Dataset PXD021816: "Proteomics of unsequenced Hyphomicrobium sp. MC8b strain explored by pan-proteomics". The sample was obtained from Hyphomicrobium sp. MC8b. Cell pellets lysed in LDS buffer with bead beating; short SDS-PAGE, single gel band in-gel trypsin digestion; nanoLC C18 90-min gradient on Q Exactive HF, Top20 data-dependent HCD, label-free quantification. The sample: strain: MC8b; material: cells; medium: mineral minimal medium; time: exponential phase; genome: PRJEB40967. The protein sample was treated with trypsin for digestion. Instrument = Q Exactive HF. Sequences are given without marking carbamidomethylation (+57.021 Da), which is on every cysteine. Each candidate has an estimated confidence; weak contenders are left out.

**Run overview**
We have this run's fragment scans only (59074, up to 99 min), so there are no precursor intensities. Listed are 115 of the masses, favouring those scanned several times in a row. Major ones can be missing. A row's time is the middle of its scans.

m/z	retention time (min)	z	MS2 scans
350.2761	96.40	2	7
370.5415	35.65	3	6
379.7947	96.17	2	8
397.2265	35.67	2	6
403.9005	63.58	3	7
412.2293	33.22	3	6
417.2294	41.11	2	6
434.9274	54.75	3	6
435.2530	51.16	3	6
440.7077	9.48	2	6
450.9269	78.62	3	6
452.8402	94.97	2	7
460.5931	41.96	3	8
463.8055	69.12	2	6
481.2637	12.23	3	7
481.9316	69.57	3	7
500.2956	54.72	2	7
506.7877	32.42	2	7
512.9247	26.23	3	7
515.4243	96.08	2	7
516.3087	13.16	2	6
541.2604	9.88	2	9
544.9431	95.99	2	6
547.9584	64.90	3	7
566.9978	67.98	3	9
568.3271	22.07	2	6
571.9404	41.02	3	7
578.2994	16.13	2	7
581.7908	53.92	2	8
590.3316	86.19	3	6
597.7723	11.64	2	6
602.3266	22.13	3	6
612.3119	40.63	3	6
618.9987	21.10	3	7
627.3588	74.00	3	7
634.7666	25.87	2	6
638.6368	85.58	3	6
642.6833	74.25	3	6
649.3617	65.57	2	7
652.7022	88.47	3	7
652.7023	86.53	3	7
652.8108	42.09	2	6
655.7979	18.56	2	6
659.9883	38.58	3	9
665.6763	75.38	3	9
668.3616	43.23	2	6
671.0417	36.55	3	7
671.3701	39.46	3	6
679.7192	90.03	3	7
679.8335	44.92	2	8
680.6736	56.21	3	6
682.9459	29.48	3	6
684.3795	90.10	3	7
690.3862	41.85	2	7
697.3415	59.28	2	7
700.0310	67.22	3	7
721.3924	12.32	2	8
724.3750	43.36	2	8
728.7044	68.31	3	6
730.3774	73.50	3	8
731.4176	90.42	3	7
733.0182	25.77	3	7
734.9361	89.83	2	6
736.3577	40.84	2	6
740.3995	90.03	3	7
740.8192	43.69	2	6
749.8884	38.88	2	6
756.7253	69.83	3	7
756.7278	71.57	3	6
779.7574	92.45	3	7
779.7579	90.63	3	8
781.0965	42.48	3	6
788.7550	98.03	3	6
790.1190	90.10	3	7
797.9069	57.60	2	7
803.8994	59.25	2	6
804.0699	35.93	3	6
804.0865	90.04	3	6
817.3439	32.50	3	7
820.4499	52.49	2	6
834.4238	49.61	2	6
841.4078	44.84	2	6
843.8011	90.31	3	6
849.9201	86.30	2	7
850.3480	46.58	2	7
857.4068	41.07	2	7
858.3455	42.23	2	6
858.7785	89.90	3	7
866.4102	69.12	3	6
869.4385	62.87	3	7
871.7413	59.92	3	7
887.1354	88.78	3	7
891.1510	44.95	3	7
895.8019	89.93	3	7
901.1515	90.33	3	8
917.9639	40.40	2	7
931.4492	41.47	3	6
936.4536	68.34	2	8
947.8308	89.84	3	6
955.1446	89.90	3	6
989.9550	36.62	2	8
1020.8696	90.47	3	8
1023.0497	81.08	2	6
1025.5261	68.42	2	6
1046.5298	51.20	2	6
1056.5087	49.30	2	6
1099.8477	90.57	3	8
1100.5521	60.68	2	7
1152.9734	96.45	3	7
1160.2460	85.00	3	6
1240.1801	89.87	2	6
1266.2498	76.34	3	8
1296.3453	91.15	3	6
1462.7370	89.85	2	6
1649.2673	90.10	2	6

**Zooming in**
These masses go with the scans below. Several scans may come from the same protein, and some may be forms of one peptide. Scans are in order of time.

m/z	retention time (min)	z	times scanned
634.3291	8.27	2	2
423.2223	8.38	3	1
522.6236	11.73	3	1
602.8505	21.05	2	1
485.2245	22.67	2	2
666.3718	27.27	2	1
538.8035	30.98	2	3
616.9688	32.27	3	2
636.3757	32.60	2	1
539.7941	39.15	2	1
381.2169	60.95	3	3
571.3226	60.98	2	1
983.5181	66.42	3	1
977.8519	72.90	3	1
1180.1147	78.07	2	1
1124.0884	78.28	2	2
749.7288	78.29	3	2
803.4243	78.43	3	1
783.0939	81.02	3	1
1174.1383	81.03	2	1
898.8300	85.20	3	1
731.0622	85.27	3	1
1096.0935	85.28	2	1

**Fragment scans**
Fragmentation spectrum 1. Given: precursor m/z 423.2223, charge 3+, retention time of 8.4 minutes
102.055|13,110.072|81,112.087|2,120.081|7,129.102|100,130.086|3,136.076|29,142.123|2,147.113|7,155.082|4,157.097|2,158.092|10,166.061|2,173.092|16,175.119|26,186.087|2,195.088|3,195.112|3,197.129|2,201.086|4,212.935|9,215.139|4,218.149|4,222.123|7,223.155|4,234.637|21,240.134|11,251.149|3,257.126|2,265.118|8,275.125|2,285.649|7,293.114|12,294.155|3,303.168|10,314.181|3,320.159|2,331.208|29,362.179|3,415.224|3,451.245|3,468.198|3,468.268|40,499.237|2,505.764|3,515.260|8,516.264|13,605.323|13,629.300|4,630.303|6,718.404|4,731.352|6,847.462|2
Labelled peaks:
129.102 int(GV-28)
110.072 Imm-H
468.268 y4
136.076 Imm-Y
331.208 y3
175.119 y1
234.637 y4^2
102.055 a1
605.323 y5
293.114 int(YE)
240.134 b2-18
303.168 y5^2
158.092 y1-17
265.118 int(YE-28)
718.404 y6
223.155 int(LH-28)
505.764 y8^2
195.088 int(HG)
251.149 int(LH)
451.245 y4-17
294.155 int(HGV)
415.224 y7-18^2
314.181 y3-17
112.087 Imm-R-17
847.462 y7
275.125 int(HH)
157.097 int(GV)
Peptide: EKYELHHGVR
Probability: 99%
Not ruled out: none
Source protein: Chaperone protein ClpB (clpB, N0BHX2, Hyphomicrobium denitrificans)

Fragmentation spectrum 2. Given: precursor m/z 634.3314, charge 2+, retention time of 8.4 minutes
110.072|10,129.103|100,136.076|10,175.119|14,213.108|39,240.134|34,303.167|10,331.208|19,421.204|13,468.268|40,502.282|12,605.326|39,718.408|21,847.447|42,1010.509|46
The same neutral mass as scan 1, at another charge and at about the same time. The peaks in common include that scan's y1, y3, y4, y5, y5^2, y6 and y7.
Labelled peaks:
1010.509 y8
847.447 y7
468.268 y4
605.326 y5
240.134 b2-18
718.408 y6
331.208 y3
175.119 y1
421.204 b3
136.076 Imm-Y
110.072 Imm-H
303.167 y5^2
Peptide: EKYELHHGVR
Probability: 99%
Not ruled out: none
Source protein: Chaperone protein ClpB (clpB, N0BHX2, Hyphomicrobium denitrificans)

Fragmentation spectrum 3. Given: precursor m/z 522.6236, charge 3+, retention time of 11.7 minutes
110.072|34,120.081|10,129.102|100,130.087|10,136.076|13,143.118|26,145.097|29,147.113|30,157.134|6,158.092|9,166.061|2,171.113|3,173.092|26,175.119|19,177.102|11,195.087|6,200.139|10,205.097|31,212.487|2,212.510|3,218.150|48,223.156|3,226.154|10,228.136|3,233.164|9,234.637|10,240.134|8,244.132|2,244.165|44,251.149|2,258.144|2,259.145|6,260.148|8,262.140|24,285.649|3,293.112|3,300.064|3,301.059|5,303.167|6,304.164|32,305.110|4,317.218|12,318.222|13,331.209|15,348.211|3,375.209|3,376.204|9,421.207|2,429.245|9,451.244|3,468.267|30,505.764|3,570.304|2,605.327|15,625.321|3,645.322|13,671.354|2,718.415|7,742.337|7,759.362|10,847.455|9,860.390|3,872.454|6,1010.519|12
Relative to scan 2, the neutral mass is about 298.20 Da heavier. Recurring here: that scan's y1, y3, y4, y5, y5^2, y6, y7 and y8.
Labelled peaks:
110.072 Imm-H
468.267 y4
143.118 a2
175.119 y1
331.209 y3
605.327 y5
136.076 Imm-Y
1010.519 y8
234.637 y4^2
847.455 y7
158.092 y1-17
718.415 y6
303.167 y5^2
625.321 y10-18^2
505.764 y8^2
171.113 b2
451.244 y4-17
421.207 int(EKY)
Peptide: GLKEKYELHHGVR
Probability: 99%
Not ruled out: none
Source protein: Chaperone protein ClpB (clpB, N0BHX2, Hyphomicrobium denitrificans)

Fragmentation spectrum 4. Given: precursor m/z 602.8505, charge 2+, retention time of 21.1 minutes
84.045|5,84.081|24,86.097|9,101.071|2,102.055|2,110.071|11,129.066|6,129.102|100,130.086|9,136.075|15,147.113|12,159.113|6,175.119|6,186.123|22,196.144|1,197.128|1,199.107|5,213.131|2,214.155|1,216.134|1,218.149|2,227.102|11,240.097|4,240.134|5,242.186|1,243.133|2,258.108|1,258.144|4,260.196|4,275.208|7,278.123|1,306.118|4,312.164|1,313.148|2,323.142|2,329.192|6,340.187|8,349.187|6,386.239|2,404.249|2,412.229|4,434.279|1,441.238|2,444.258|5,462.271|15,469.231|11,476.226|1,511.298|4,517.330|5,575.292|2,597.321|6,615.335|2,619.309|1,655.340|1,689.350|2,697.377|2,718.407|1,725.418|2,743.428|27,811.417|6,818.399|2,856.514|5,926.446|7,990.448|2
Labelled peaks:
129.102 y1-18
743.428 y6
84.081 Imm-K-17
136.075 Imm-Y
462.271 b4
147.113 y1
469.231 int(PELE)
86.097 Imm-L/I
130.086 y1-17
340.187 int(IPE)
275.208 y2
349.187 b3
597.321 int(PELEK)
444.258 b4-18
517.330 y4
84.045 Imm-E-18
856.514 y7
404.249 y3
102.055 Imm-E
725.418 y6-18
386.239 y3-18
434.279 a4
Peptide: YGKIPELEKK
Probability: 99%
Not ruled out: none
Source protein: Chaperone protein ClpB (clpB, N0BHX2, Hyphomicrobium denitrificans)

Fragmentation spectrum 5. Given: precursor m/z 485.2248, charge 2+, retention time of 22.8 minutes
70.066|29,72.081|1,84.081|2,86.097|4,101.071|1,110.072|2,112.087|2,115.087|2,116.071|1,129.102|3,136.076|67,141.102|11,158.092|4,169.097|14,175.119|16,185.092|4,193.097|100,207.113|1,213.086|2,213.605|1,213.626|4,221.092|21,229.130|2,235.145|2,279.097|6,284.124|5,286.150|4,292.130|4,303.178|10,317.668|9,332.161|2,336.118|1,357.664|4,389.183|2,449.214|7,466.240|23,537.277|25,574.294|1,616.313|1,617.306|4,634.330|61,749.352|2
Labelled peaks:
193.097 a2
136.076 Imm-Y
634.330 y6
70.066 Imm-P
537.277 y5
466.240 y4
221.092 b2
175.119 y1
169.097 int(PA)
141.102 int(PA-28)
303.178 y3
317.668 y6^2
449.214 y4-17
279.097 int(YD)
284.124 int(DPA)
158.092 y1-17
286.150 y3-17
292.130 int(AYG)
617.306 y6-17
185.092 int(DP-28)
213.086 int(DP)
749.352 y7
332.161 int(PAY)
112.087 Imm-R-17
389.183 int(PAYG)
229.130 y2-17
336.118 b3
Peptide: GYDPAYGAR
Probability: 99%
Not ruled out: none
Source protein: Chaperone protein ClpB (clpB, N0BHX2, Hyphomicrobium denitrificans)

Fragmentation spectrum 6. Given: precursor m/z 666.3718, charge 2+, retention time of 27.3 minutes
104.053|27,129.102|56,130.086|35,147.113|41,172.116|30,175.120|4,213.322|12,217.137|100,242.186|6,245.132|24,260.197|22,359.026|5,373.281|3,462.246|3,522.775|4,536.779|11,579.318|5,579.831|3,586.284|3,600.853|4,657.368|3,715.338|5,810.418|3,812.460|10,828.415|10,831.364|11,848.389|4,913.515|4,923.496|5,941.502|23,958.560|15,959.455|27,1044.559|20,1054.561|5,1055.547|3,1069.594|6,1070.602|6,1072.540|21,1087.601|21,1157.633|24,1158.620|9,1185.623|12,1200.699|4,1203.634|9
Labelled peaks:
217.137 a2
129.102 y1-18
147.113 y1
130.086 y1-17
104.053 Imm-M
959.455 b8
245.132 b2
1157.633 a10
260.197 y2
1072.540 b9
1087.601 y9
958.560 y8
1185.623 b10
536.779 b9^2
831.364 b7
1070.602 y9-17
1069.594 y9-18
242.186 y2-18
600.853 y10^2
1200.699 y10
373.281 y3
657.368 parent-18^2
Peptide: MLEGERDKLLK
Probability: 99%
Not ruled out: none
Source protein: Chaperone protein ClpB (clpB, N0BHX2, Hyphomicrobium denitrificans)

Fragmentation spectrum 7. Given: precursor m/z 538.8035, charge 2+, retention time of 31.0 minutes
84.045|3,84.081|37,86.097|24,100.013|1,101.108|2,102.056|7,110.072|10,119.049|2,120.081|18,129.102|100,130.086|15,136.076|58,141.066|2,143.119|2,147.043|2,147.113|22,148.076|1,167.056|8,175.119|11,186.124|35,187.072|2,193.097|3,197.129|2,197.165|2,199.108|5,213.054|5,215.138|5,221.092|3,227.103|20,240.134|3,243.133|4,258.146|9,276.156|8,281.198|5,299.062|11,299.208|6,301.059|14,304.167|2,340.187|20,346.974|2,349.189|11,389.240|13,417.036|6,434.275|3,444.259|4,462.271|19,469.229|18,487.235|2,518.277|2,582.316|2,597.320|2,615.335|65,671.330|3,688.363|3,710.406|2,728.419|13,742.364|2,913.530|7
Relative to scan 4, the neutral mass is about 128.09 Da lighter. Shared peaks include that scan's b3, b4 and y1. Moved by the same mass: scan 4's y3 to 276.156 (y2 here), y4 to 389.240 (y3 here), y6 to 615.335 (y5 here), y7 to 728.419 (y6 here).
Labelled peaks:
129.102 y1-18
615.335 y5
136.076 Imm-Y
84.081 Imm-K-17
186.124 int(GK)
86.097 Imm-L/I
147.113 y1
227.103 int(PE)
340.187 int(IPE)
462.271 b4
469.229 int(PELE)
130.086 y1-17
728.419 y6
389.240 y3
349.189 b3
258.146 y2-18
276.156 y2
102.056 Imm-E
913.530 y8
299.208 int(GKI)
199.108 int(PE-28)
215.138 int(EL-28)
243.133 int(EL)
444.259 b4-18
84.045 Imm-E-18
434.275 a4
221.092 b2
688.363 b6
193.097 a2
518.277 y4
710.406 y6-18
597.320 y5-18
101.108 Imm-K
Peptide: YGKIPELEK
Probability: 99%
Not ruled out: none
Source protein: Chaperone protein ClpB (clpB, N0BHX2, Hyphomicrobium denitrificans)

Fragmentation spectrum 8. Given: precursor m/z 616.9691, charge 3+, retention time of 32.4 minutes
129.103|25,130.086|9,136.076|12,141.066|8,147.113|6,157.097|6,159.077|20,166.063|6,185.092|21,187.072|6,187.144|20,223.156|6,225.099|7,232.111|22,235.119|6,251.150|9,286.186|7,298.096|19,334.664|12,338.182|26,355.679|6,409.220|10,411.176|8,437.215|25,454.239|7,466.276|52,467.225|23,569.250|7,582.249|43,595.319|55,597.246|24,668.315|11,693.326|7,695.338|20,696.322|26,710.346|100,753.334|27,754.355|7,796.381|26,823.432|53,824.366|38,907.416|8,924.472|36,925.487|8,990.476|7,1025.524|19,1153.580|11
Labelled peaks:
710.346 y5
595.319 y4
823.432 y6
466.276 y3
824.366 b8
924.472 y7
753.334 b7
696.322 b6
796.381 a8
129.103 y1-18
437.215 b4
597.246 b5
159.077 a2
1025.524 y8
298.096 int(HC)
136.076 Imm-Y
668.315 a6
1153.580 y10
409.220 a4
251.150 int(LH)
130.086 y1-17
907.416 b9-18
569.250 a5
693.326 y5-17
286.186 y2-17
157.097 int(VG)
223.156 int(LH-28)
147.113 y1
187.072 b2
355.679 y5^2
Peptide: GELHCVGATTLDEYRK
Probability: 99%
Not ruled out: none
Source protein: Chaperone protein ClpB (clpB, N0BHX2, Hyphomicrobium denitrificans)

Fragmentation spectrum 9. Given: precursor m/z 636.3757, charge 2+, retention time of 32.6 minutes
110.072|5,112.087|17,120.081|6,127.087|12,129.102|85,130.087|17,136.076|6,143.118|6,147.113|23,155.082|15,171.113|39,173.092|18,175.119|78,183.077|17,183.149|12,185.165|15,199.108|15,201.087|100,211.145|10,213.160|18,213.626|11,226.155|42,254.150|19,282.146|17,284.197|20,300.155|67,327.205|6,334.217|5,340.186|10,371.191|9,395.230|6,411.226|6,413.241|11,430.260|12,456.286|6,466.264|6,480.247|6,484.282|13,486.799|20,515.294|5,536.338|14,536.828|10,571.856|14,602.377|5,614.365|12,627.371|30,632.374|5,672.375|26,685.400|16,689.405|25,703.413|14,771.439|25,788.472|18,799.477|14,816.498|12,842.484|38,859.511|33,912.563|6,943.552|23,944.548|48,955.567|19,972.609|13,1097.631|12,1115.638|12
Labelled peaks:
201.087 b2
175.119 y1
300.155 b3
171.113 int(AV)
842.484 y8-17
859.511 y8
627.371 parent-18^2
672.375 y6-17
689.405 y6
771.439 b8
284.197 int(AVI)
486.799 y9^2
955.567 y9-17
213.160 int(VI)
173.092 a2
788.472 y7
282.146 b3-18
183.077 b2-18
112.087 Imm-R-17
185.165 int(VI-28)
536.338 y10^2
571.856 y11^2
972.609 y9
484.282 b5
1097.631 b11
430.260 y8^2
413.241 b4
395.230 b4-18
466.264 b5-18
456.286 a5
143.118 int(AV-28)
602.377 y5
Peptide: EAVIAVSTAVRR
Probability: 99%
Not ruled out: none
Source protein: Chaperone protein ClpB (clpB, N0BHX2, Hyphomicrobium denitrificans)

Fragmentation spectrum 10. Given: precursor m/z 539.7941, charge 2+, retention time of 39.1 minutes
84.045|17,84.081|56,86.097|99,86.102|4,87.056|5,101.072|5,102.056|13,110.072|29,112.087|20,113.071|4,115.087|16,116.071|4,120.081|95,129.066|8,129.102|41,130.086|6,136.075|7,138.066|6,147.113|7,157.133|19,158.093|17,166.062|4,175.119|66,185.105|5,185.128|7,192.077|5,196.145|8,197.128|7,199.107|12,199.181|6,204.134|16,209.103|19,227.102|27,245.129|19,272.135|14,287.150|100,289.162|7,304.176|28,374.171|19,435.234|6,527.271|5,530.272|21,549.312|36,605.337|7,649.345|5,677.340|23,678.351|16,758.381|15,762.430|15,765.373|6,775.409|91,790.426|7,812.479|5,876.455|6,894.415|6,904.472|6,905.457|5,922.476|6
Labelled peaks:
287.150 b2-17
86.097 Imm-L/I
120.081 Imm-F
775.409 y6
175.119 y1
549.312 y4
304.176 b2
227.102 int(PE)
677.340 b5
530.272 b4
112.087 Imm-R-17
374.171 int(PEF)
158.093 y1-17
84.045 Imm-E-18
678.351 y5
758.381 y6-17
762.430 a6
272.135 y2-17
102.056 Imm-E
199.107 int(PE-28)
790.426 b6
289.162 y2
904.472 b7
649.345 a5
87.056 Imm-N
Peptide: FRPEFLNR
Probability: 99%
Not ruled out: none
Source protein: Chaperone protein ClpB (clpB, N0BHX2, Hyphomicrobium denitrificans)

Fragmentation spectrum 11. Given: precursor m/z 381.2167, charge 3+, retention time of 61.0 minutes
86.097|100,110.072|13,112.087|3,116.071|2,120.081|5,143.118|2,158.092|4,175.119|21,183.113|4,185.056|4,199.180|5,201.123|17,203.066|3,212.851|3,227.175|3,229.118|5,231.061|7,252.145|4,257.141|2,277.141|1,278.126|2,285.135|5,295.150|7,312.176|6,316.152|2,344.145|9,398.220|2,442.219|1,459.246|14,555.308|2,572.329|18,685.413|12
Labelled peaks:
86.097 Imm-L/I
175.119 y1
572.329 y4
201.123 a2
459.246 y3
110.072 Imm-H
685.413 y5
344.145 b3
231.061 int(DD)
295.150 y2-17
312.176 y2
120.081 Imm-F
229.118 b2
199.180 int(II-28)
285.135 int(FH)
158.092 y1-17
203.066 int(DD-28)
112.087 Imm-R-17
227.175 int(II)
555.308 y4-17
398.220 int(LFH)
316.152 a3
257.141 int(FH-28)
442.219 y3-17
Peptide: LDDIILFHR
Probability: 99%
Not ruled out: none
Source protein: Chaperone protein ClpB (clpB, N0BHX2, Hyphomicrobium denitrificans)

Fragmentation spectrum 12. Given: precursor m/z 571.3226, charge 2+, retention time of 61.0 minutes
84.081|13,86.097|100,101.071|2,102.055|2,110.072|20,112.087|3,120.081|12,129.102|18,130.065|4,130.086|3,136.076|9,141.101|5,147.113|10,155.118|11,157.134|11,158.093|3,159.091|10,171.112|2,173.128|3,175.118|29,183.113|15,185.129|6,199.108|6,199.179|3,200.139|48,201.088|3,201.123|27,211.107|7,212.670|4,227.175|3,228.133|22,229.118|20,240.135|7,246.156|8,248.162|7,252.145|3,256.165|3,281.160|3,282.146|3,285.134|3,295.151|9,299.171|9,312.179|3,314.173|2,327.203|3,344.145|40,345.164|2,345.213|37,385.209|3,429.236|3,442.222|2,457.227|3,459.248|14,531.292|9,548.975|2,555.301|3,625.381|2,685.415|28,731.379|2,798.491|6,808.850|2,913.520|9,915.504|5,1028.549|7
Same neutral mass as scan 11, in a different charge state and at about the same time. Shared peaks include that scan's b2, b3, y1, y2, y3 and y5.
Labelled peaks:
86.097 Imm-L/I
344.145 b3
175.118 y1
685.415 y5
201.123 a2
229.118 b2
110.072 Imm-H
459.248 y3
120.081 Imm-F
913.520 y7
295.151 y2-17
1028.549 y8
211.107 b2-18
798.491 y6
112.087 Imm-R-17
312.179 y2
457.227 b4
429.236 a4
227.175 int(II)
555.301 y4-17
199.179 int(II-28)
285.134 int(FH)
158.093 y1-17
442.222 y3-17
Peptide: LDDIILFHR
Probability: 99%
Not ruled out: none
Source protein: Chaperone protein ClpB (clpB, N0BHX2, Hyphomicrobium denitrificans)

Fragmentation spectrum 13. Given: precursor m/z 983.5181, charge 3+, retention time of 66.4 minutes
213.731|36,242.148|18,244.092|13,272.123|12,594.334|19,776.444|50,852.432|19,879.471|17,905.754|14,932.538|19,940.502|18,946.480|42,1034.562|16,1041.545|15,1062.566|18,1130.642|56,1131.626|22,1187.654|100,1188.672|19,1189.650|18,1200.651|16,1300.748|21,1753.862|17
Labelled peaks:
1187.654 y12
1130.642 y11
776.444 y7
1300.748 y13
852.432 b8
594.334 y12^2
932.538 y9
242.148 b3
1062.566 b10
244.092 int(QD)
Peptide: AGLQDPNRPIGSFM[+15.9949]FLGPTGVGKTELTK isolated at M+1
Probability: 90%
Not ruled out: none
Source protein: Chaperone protein ClpB (clpB, N0BHX2, Hyphomicrobium denitrificans)

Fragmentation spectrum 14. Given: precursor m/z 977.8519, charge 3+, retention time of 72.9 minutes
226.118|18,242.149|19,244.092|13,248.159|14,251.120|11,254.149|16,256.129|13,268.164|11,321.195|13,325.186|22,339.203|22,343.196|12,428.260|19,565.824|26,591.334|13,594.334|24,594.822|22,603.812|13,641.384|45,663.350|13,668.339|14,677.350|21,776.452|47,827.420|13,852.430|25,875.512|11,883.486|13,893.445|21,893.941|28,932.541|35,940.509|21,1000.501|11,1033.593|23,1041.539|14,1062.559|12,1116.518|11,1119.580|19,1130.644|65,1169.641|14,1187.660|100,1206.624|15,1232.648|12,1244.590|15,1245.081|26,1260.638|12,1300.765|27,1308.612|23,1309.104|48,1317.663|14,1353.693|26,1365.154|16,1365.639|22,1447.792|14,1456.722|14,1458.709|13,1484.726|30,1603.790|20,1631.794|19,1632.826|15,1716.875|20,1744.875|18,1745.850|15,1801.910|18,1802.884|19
Labelled peaks:
1187.660 y12
1130.644 y11
776.452 y7
932.541 y9
1484.726 b14
1300.765 y13
1353.693 b13
565.824 y11^2
852.430 b8
594.334 y12^2
1033.593 y10
677.350 b13^2
1716.875 a16
1603.790 a15
1631.794 b15
242.149 b3
1119.580 b11
1744.875 b16
1801.910 b17
1206.624 b12
248.159 y2
668.339 b13-18^2
1447.792 y14
1169.641 y12-18
591.334 y5
244.092 int(QD)
256.129 int(GPT)
603.812 b12^2
1062.559 b10
875.512 y8
1000.501 b19^2
268.164 int(PIG)
Peptide: AGLQDPNRPIGSFMFLGPTGVGKTELTK
Probability: 99%
Not ruled out: none
Source protein: Chaperone protein ClpB (clpB, N0BHX2, Hyphomicrobium denitrificans)

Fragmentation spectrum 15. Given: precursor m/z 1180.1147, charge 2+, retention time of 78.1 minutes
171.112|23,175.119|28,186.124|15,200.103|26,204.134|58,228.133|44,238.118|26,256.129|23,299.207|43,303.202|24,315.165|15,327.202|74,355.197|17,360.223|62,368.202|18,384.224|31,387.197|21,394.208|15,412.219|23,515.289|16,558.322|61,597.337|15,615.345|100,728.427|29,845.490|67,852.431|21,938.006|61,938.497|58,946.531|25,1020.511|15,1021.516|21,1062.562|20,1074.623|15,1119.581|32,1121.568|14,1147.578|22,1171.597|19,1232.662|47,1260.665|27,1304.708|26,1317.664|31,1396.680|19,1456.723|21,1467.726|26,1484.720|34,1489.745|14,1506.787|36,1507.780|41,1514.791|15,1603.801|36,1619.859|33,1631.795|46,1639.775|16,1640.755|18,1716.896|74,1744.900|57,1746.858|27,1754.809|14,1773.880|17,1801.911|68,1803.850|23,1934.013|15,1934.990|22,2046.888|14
Relative to scan 14, the neutral mass is about 572.32 Da lighter. Shared peaks include that scan's b8, b10, b11, b14, b15, b16 and b17. Shifted by that mass: that scan's y7 to 204.134 (y2 here), y8 to 303.202 (y3 here), y9 to 360.223 (y4 here), y11 to 558.322 (y6 here), y12 to 615.345 (y7 here).
Labelled peaks:
615.345 y7
1801.911 b17
360.223 y4
938.006 y18^2
558.322 y6
204.134 y2
1744.900 b16
1631.795 b15
1507.780 y15
1603.801 a15
1484.720 b14
1119.581 b11
728.427 y8
238.118 int(GPT-18)
1467.726 b14-17
303.202 y3
256.129 int(GPT)
412.219 int(PTGVG)
852.431 b8
1456.723 a14
1062.562 b10
1171.597 parent-17^2
368.202 int(PNR)
355.197 int(PIGS)
597.337 y7-18
1020.511 b20-17^2
186.124 y2-18
315.165 int(TGVG)
Peptide: AGLQDPNRPIGSFMFLGPTGVGK
Probability: 99%
Not ruled out: none
Source protein: Chaperone protein ClpB (clpB, N0BHX2, Hyphomicrobium denitrificans)

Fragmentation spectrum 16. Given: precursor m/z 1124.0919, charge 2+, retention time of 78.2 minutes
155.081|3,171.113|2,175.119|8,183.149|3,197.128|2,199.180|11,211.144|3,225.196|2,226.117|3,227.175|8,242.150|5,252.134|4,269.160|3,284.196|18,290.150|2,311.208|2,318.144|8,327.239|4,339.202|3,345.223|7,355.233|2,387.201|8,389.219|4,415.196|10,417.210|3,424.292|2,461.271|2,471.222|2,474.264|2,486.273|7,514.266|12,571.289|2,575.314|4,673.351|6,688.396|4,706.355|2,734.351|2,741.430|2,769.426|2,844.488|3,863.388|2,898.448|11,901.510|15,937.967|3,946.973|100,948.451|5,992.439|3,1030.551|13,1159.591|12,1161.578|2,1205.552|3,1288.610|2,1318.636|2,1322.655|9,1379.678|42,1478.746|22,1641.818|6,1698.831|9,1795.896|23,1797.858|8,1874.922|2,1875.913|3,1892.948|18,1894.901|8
Labelled peaks: no ion series assigned
Peptide: no reliable match

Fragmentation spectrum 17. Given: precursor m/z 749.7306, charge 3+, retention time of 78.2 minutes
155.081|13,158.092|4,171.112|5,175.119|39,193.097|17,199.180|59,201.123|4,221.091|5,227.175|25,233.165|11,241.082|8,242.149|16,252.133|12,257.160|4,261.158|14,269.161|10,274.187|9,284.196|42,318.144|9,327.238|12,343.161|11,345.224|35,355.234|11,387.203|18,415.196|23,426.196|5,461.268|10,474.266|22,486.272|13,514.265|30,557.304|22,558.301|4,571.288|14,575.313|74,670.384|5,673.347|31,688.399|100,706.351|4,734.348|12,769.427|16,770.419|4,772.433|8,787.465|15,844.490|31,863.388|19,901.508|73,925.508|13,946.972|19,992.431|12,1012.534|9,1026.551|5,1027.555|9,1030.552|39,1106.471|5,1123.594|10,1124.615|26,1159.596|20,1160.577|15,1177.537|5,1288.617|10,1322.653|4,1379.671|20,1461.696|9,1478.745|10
Labelled peaks: no ion series assigned
Peptide: no reliable match

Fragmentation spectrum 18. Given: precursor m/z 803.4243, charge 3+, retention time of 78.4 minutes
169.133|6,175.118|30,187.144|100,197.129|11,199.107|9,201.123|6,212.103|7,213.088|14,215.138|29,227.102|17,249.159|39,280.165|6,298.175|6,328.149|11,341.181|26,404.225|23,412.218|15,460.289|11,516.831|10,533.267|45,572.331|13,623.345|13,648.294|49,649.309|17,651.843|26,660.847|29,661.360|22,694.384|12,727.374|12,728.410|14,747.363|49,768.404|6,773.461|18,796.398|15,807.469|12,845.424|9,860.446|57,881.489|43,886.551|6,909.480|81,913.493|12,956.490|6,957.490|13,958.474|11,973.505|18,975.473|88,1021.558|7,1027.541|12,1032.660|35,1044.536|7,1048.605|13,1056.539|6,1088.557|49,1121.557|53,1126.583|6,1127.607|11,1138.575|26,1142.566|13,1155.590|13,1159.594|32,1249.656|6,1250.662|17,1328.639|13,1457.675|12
Labelled peaks:
187.144 int(IT-28)
975.473 y9
909.480 b7
860.446 y8
1121.557 b9
747.363 y7
648.294 y6
1088.557 y10
533.267 y5
881.489 a7
249.159 a2
1159.594 y11
175.118 y1
215.138 int(IT)
660.847 b11^2
341.181 int(PDK)
651.843 b11-18^2
404.225 y4
796.398 b6
412.218 int(PDKA)
213.088 int(PD)
1142.566 y11-17
197.129 int(IT-18)
768.404 a6
1249.656 b10
Peptide: YITDRFLPDKAIDLVDEAASR
Probability: 99%
Not ruled out: none
Source protein: Chaperone protein ClpB (clpB, N0BHX2, Hyphomicrobium denitrificans)

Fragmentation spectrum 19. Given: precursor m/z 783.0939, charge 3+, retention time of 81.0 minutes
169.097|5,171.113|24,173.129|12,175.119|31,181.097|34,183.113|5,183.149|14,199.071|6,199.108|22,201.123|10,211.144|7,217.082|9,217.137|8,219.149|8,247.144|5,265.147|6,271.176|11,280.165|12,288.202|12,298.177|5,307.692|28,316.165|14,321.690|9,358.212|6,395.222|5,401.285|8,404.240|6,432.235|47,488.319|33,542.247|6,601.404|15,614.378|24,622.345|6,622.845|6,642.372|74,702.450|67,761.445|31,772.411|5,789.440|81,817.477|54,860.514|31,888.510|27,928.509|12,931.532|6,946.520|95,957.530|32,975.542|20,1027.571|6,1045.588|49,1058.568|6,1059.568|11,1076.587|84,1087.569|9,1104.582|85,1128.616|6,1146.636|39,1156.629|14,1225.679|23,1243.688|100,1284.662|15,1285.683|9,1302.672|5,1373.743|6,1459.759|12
Labelled peaks:
1243.688 y11
946.520 y8
1104.582 b9
1076.587 a9
789.440 b6
642.372 b5
702.450 y6
817.477 y7
1045.588 y9
432.235 b3
1146.636 y10
181.097 int(PT-18)
488.319 y4
957.530 b8-18
761.445 a6
175.119 y1
860.514 a7
888.510 b7
614.378 a5
171.113 int(PT-28)
1225.679 y11-18
199.108 int(PT)
975.542 b8
601.404 y5
1284.662 b11-18
183.149 int(PI-28)
928.509 y8-18
1459.759 y13
280.165 int(PTV-18)
173.129 int(TV-28)
288.202 y2
271.176 y2-17
201.123 int(TV)
321.690 b5^2
217.082 int(SE)
401.285 y3
219.149 int(FV-28)
211.144 int(PI)
199.071 int(SE-18)
1128.616 y10-18
265.147 b4^2
622.845 y11^2 isotope
622.345 y11^2
1027.571 y9-18
404.240 a3
358.212 int(PIF)
542.247 int(PTVED)
772.411 b6-17
298.177 int(PTV)
395.222 b6^2
1302.672 b11
247.144 int(FV)
183.113 int(TV-18)
Peptide: RFQPIFVSEPTVEDTISILR
Probability: 99%
Not ruled out: none
Source protein: Chaperone protein ClpB (clpB, N0BHX2, Hyphomicrobium denitrificans)

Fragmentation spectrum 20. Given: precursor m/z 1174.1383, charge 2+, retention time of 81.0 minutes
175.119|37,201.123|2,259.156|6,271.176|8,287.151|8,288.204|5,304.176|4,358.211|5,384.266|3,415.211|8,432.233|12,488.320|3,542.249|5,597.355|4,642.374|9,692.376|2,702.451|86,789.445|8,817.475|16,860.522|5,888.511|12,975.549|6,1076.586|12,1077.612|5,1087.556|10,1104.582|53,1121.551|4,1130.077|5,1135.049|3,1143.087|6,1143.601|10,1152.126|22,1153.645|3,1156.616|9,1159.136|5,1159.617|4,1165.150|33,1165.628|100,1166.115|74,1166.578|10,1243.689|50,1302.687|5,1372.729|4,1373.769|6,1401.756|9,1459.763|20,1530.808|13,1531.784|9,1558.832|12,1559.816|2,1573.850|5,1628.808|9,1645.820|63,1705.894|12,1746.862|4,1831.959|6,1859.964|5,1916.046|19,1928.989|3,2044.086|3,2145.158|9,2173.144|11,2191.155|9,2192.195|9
The same neutral mass as scan 19, in a different charge state and at about the same time. The peaks in common include scan 19's b11, y1, y2, y4, y6, y7, y11 and y13.
Labelled peaks:
1165.628 parent-17^2
702.451 y6
1645.820 b14
1104.582 b9
1243.689 y11
175.119 y1
1165.150 parent-18^2
1459.763 y13
1916.046 y17
817.475 y7
1530.808 b13
1705.894 y15
1076.586 a9
888.511 b7
432.233 b3
1558.832 y14
2173.144 b19
1087.556 b9-17
1628.808 b14-17
642.374 b5
2191.155 y19
2145.158 a19
1401.756 b12
789.445 b6
287.151 b2-17
415.211 b3-17
271.176 y2-17
975.549 b8
1831.959 a16
542.249 int(PTVED)
1302.687 b11
1859.964 b16
288.204 y2
358.211 int(PIF)
1372.729 y12
1746.862 b15
304.176 b2
1928.989 b17-18
2044.086 y18
488.320 y4
384.266 y3-17
692.376 b12-18^2
201.123 int(TV)
Peptide: RFQPIFVSEPTVEDTISILR
Probability: 99%
Not ruled out: none
Source protein: Chaperone protein ClpB (clpB, N0BHX2, Hyphomicrobium denitrificans)

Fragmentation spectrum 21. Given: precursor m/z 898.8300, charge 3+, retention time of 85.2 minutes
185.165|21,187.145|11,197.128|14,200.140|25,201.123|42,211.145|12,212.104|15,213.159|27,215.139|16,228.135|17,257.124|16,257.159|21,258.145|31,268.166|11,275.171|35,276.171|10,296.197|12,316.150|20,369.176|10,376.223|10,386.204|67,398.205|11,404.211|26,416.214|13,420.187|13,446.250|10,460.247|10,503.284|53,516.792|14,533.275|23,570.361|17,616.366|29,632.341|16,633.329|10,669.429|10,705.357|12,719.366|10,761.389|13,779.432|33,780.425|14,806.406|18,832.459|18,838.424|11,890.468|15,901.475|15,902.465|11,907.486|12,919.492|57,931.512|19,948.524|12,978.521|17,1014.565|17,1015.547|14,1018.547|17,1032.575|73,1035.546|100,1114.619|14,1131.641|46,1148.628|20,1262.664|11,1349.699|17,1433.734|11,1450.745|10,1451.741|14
Labelled peaks:
1035.546 y9
1032.575 b9
919.492 b8
1131.641 b10
201.123 b2
275.171 y2
258.145 y2-17
213.159 int(IV)
200.140 int(NI-28)
185.165 int(IV-28)
257.159 y2-18
1148.628 y10
316.150 b3
806.406 b7
1349.699 y12
1014.565 b9-18
978.521 y8
228.135 int(NI)
215.139 int(TL)
901.475 b8-18
890.468 y7-17
1114.619 b10-17
1015.547 b9-17
1451.741 y13 isotope
516.792 b9^2
197.128 int(TL-18)
416.214 int(LTSN)
907.486 y7
705.357 b6
1262.664 y11
1433.734 y13-17
902.465 b8-17
187.145 int(TL-28)
376.223 int(YLV)
276.171 int(FK)
1450.745 y13
460.247 b8^2
Peptide: TVDFKNTLIVLTSNIGAE[+14.0157]YLVNQK
Probability: 80%
Not ruled out: none
Source protein: Chaperone protein ClpB (clpB, N0BHX2, Hyphomicrobium denitrificans), if the peptide is right

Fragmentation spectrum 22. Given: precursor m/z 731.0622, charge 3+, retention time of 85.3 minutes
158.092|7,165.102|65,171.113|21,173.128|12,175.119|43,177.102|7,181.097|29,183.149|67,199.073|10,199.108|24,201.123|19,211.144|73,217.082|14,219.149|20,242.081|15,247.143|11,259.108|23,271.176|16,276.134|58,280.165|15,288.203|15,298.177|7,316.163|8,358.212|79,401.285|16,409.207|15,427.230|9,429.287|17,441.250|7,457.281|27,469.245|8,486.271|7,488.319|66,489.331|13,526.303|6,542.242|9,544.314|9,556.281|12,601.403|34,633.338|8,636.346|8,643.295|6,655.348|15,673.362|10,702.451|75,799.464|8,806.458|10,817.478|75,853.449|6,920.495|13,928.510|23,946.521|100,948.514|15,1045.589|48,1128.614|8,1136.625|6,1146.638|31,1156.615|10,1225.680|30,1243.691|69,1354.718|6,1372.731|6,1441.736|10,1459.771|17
Against scan 19, this peptide measures about 156.10 Da lighter. Shared peaks include that scan's y5, y6, y7, y8, y9, y10, y11 and y13. Shifted by that mass: scan 19's b3 to 276.134 (b2 here), b5 to 486.271 (b4 here), b6 to 633.338 (b5 here).
Labelled peaks:
946.521 y8
358.212 int(PIF)
702.451 y6
817.478 y7
211.144 int(PI)
1243.691 y11
183.149 int(PI-28)
488.319 y4
276.134 b2
1045.589 y9
175.119 y1
601.403 y5
1146.638 y10
1225.680 y11-18
181.097 int(PT-18)
457.281 int(PIFV)
199.108 int(PT)
259.108 b2-17
928.510 y8-18
171.113 int(PT-28)
219.149 int(FV-28)
201.123 int(TV)
1459.771 y13
271.176 y2-17
401.285 y3
280.165 int(PTV-18)
288.203 y2
217.082 int(SE)
173.128 int(TV-28)
247.143 int(FV)
199.073 int(SE-18)
542.242 int(PTVED)
544.314 int(PIFVS)
799.464 y7-18
469.245 b4-17
633.338 b5
486.271 b4
298.177 int(PTV)
158.092 y1-17
1372.731 y12
1354.718 y12-18
853.449 y15^2
643.295 int(PTVEDT)
Peptide: FQPIFVSEPTVEDTISILR
Probability: 99%
Not ruled out: none
Source protein: Chaperone protein ClpB (clpB, N0BHX2, Hyphomicrobium denitrificans)

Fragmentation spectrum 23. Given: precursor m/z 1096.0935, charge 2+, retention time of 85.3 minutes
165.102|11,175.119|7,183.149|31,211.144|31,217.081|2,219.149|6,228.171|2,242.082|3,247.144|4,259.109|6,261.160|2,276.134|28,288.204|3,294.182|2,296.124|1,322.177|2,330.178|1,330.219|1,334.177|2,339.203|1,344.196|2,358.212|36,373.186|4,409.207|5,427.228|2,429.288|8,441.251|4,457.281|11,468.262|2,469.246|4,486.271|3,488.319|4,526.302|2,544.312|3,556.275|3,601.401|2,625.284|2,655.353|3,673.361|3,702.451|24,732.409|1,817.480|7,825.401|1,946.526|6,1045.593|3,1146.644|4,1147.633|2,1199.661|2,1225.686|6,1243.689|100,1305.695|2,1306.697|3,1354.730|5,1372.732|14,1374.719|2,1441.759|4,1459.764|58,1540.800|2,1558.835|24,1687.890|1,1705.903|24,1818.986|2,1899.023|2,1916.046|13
The same neutral mass as scan 22, at another charge and at about the same time. Shared peaks include that scan's y6, y7, y8, y9, y10, y11, y12 and y13.
Labelled peaks:
1243.689 y11
1459.764 y13
358.212 int(PIF)
211.144 int(PI)
183.149 int(PI-28)
276.134 b2
702.451 y6
1705.903 y15
1558.835 y14
1372.732 y12
1916.046 y17
457.281 int(PIFV)
817.480 y7
175.119 y1
946.526 y8
259.109 b2-17
1225.686 y11-18
219.149 int(FV-28)
1354.730 y12-18
247.144 int(FV)
469.246 b4-17
373.186 b3
1441.759 y13-18
1146.644 y10
488.319 y4
544.312 int(PIFVS)
486.271 b4
288.204 y2
1045.593 y9
1818.986 y16
261.160 int(IF)
217.081 int(SE)
601.401 y5
334.177 int(FVS)
1899.023 y17-17
468.262 b4-18
339.203 int(QPI)
732.409 b6
1687.890 y15-18
Peptide: FQPIFVSEPTVEDTISILR
Probability: 90%
Not ruled out: none
Source protein: Chaperone protein ClpB (clpB, N0BHX2, Hyphomicrobium denitrificans)

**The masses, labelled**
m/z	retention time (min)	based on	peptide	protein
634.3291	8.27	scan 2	EKYELHHGVR	clpB
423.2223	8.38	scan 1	EKYELHHGVR	clpB
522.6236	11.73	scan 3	GLKEKYELHHGVR	clpB
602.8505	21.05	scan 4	YGKIPELEKK	clpB
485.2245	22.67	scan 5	GYDPAYGAR	clpB
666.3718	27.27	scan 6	MLEGERDKLLK	clpB
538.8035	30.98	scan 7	YGKIPELEK	clpB
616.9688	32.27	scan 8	GELHCVGATTLDEYRK	clpB
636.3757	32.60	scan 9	EAVIAVSTAVRR	clpB
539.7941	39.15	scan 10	FRPEFLNR	clpB
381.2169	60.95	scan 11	LDDIILFHR	clpB
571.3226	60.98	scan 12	LDDIILFHR	clpB
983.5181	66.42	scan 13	AGLQDPNRPIGSFM[+15.9949]FLGPTGVGKTELTK isolated at M+1	clpB
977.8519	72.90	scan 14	AGLQDPNRPIGSFMFLGPTGVGKTELTK	clpB
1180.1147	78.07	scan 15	AGLQDPNRPIGSFMFLGPTGVGK	clpB
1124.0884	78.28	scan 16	unassigned	-
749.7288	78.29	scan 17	unassigned	-
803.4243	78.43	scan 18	YITDRFLPDKAIDLVDEAASR	clpB
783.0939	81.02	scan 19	RFQPIFVSEPTVEDTISILR	clpB
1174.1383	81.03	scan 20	RFQPIFVSEPTVEDTISILR	clpB
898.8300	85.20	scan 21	TVDFKNTLIVLTSNIGAE[+14.0157]YLVNQK (uncertain)	clpB, if the peptide is right
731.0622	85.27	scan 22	FQPIFVSEPTVEDTISILR	clpB
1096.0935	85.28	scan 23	FQPIFVSEPTVEDTISILR	clpB

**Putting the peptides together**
- Scans 1, 2, 3, 4, 5, 6, 7, 8, 9, 10, 11, 12, 13, 14, 15, 18, 19, 20, 22 and 23: 15 peptides of Chaperone protein ClpB (clpB, N0BHX2, Hyphomicrobium denitrificans). These scans cover residues 307-322, 333-365, 381-401, 504-513, 551-561, 575-586, 589-616, 749-765 and 807-815 of its 864 residues. Scan 21 may belong here too.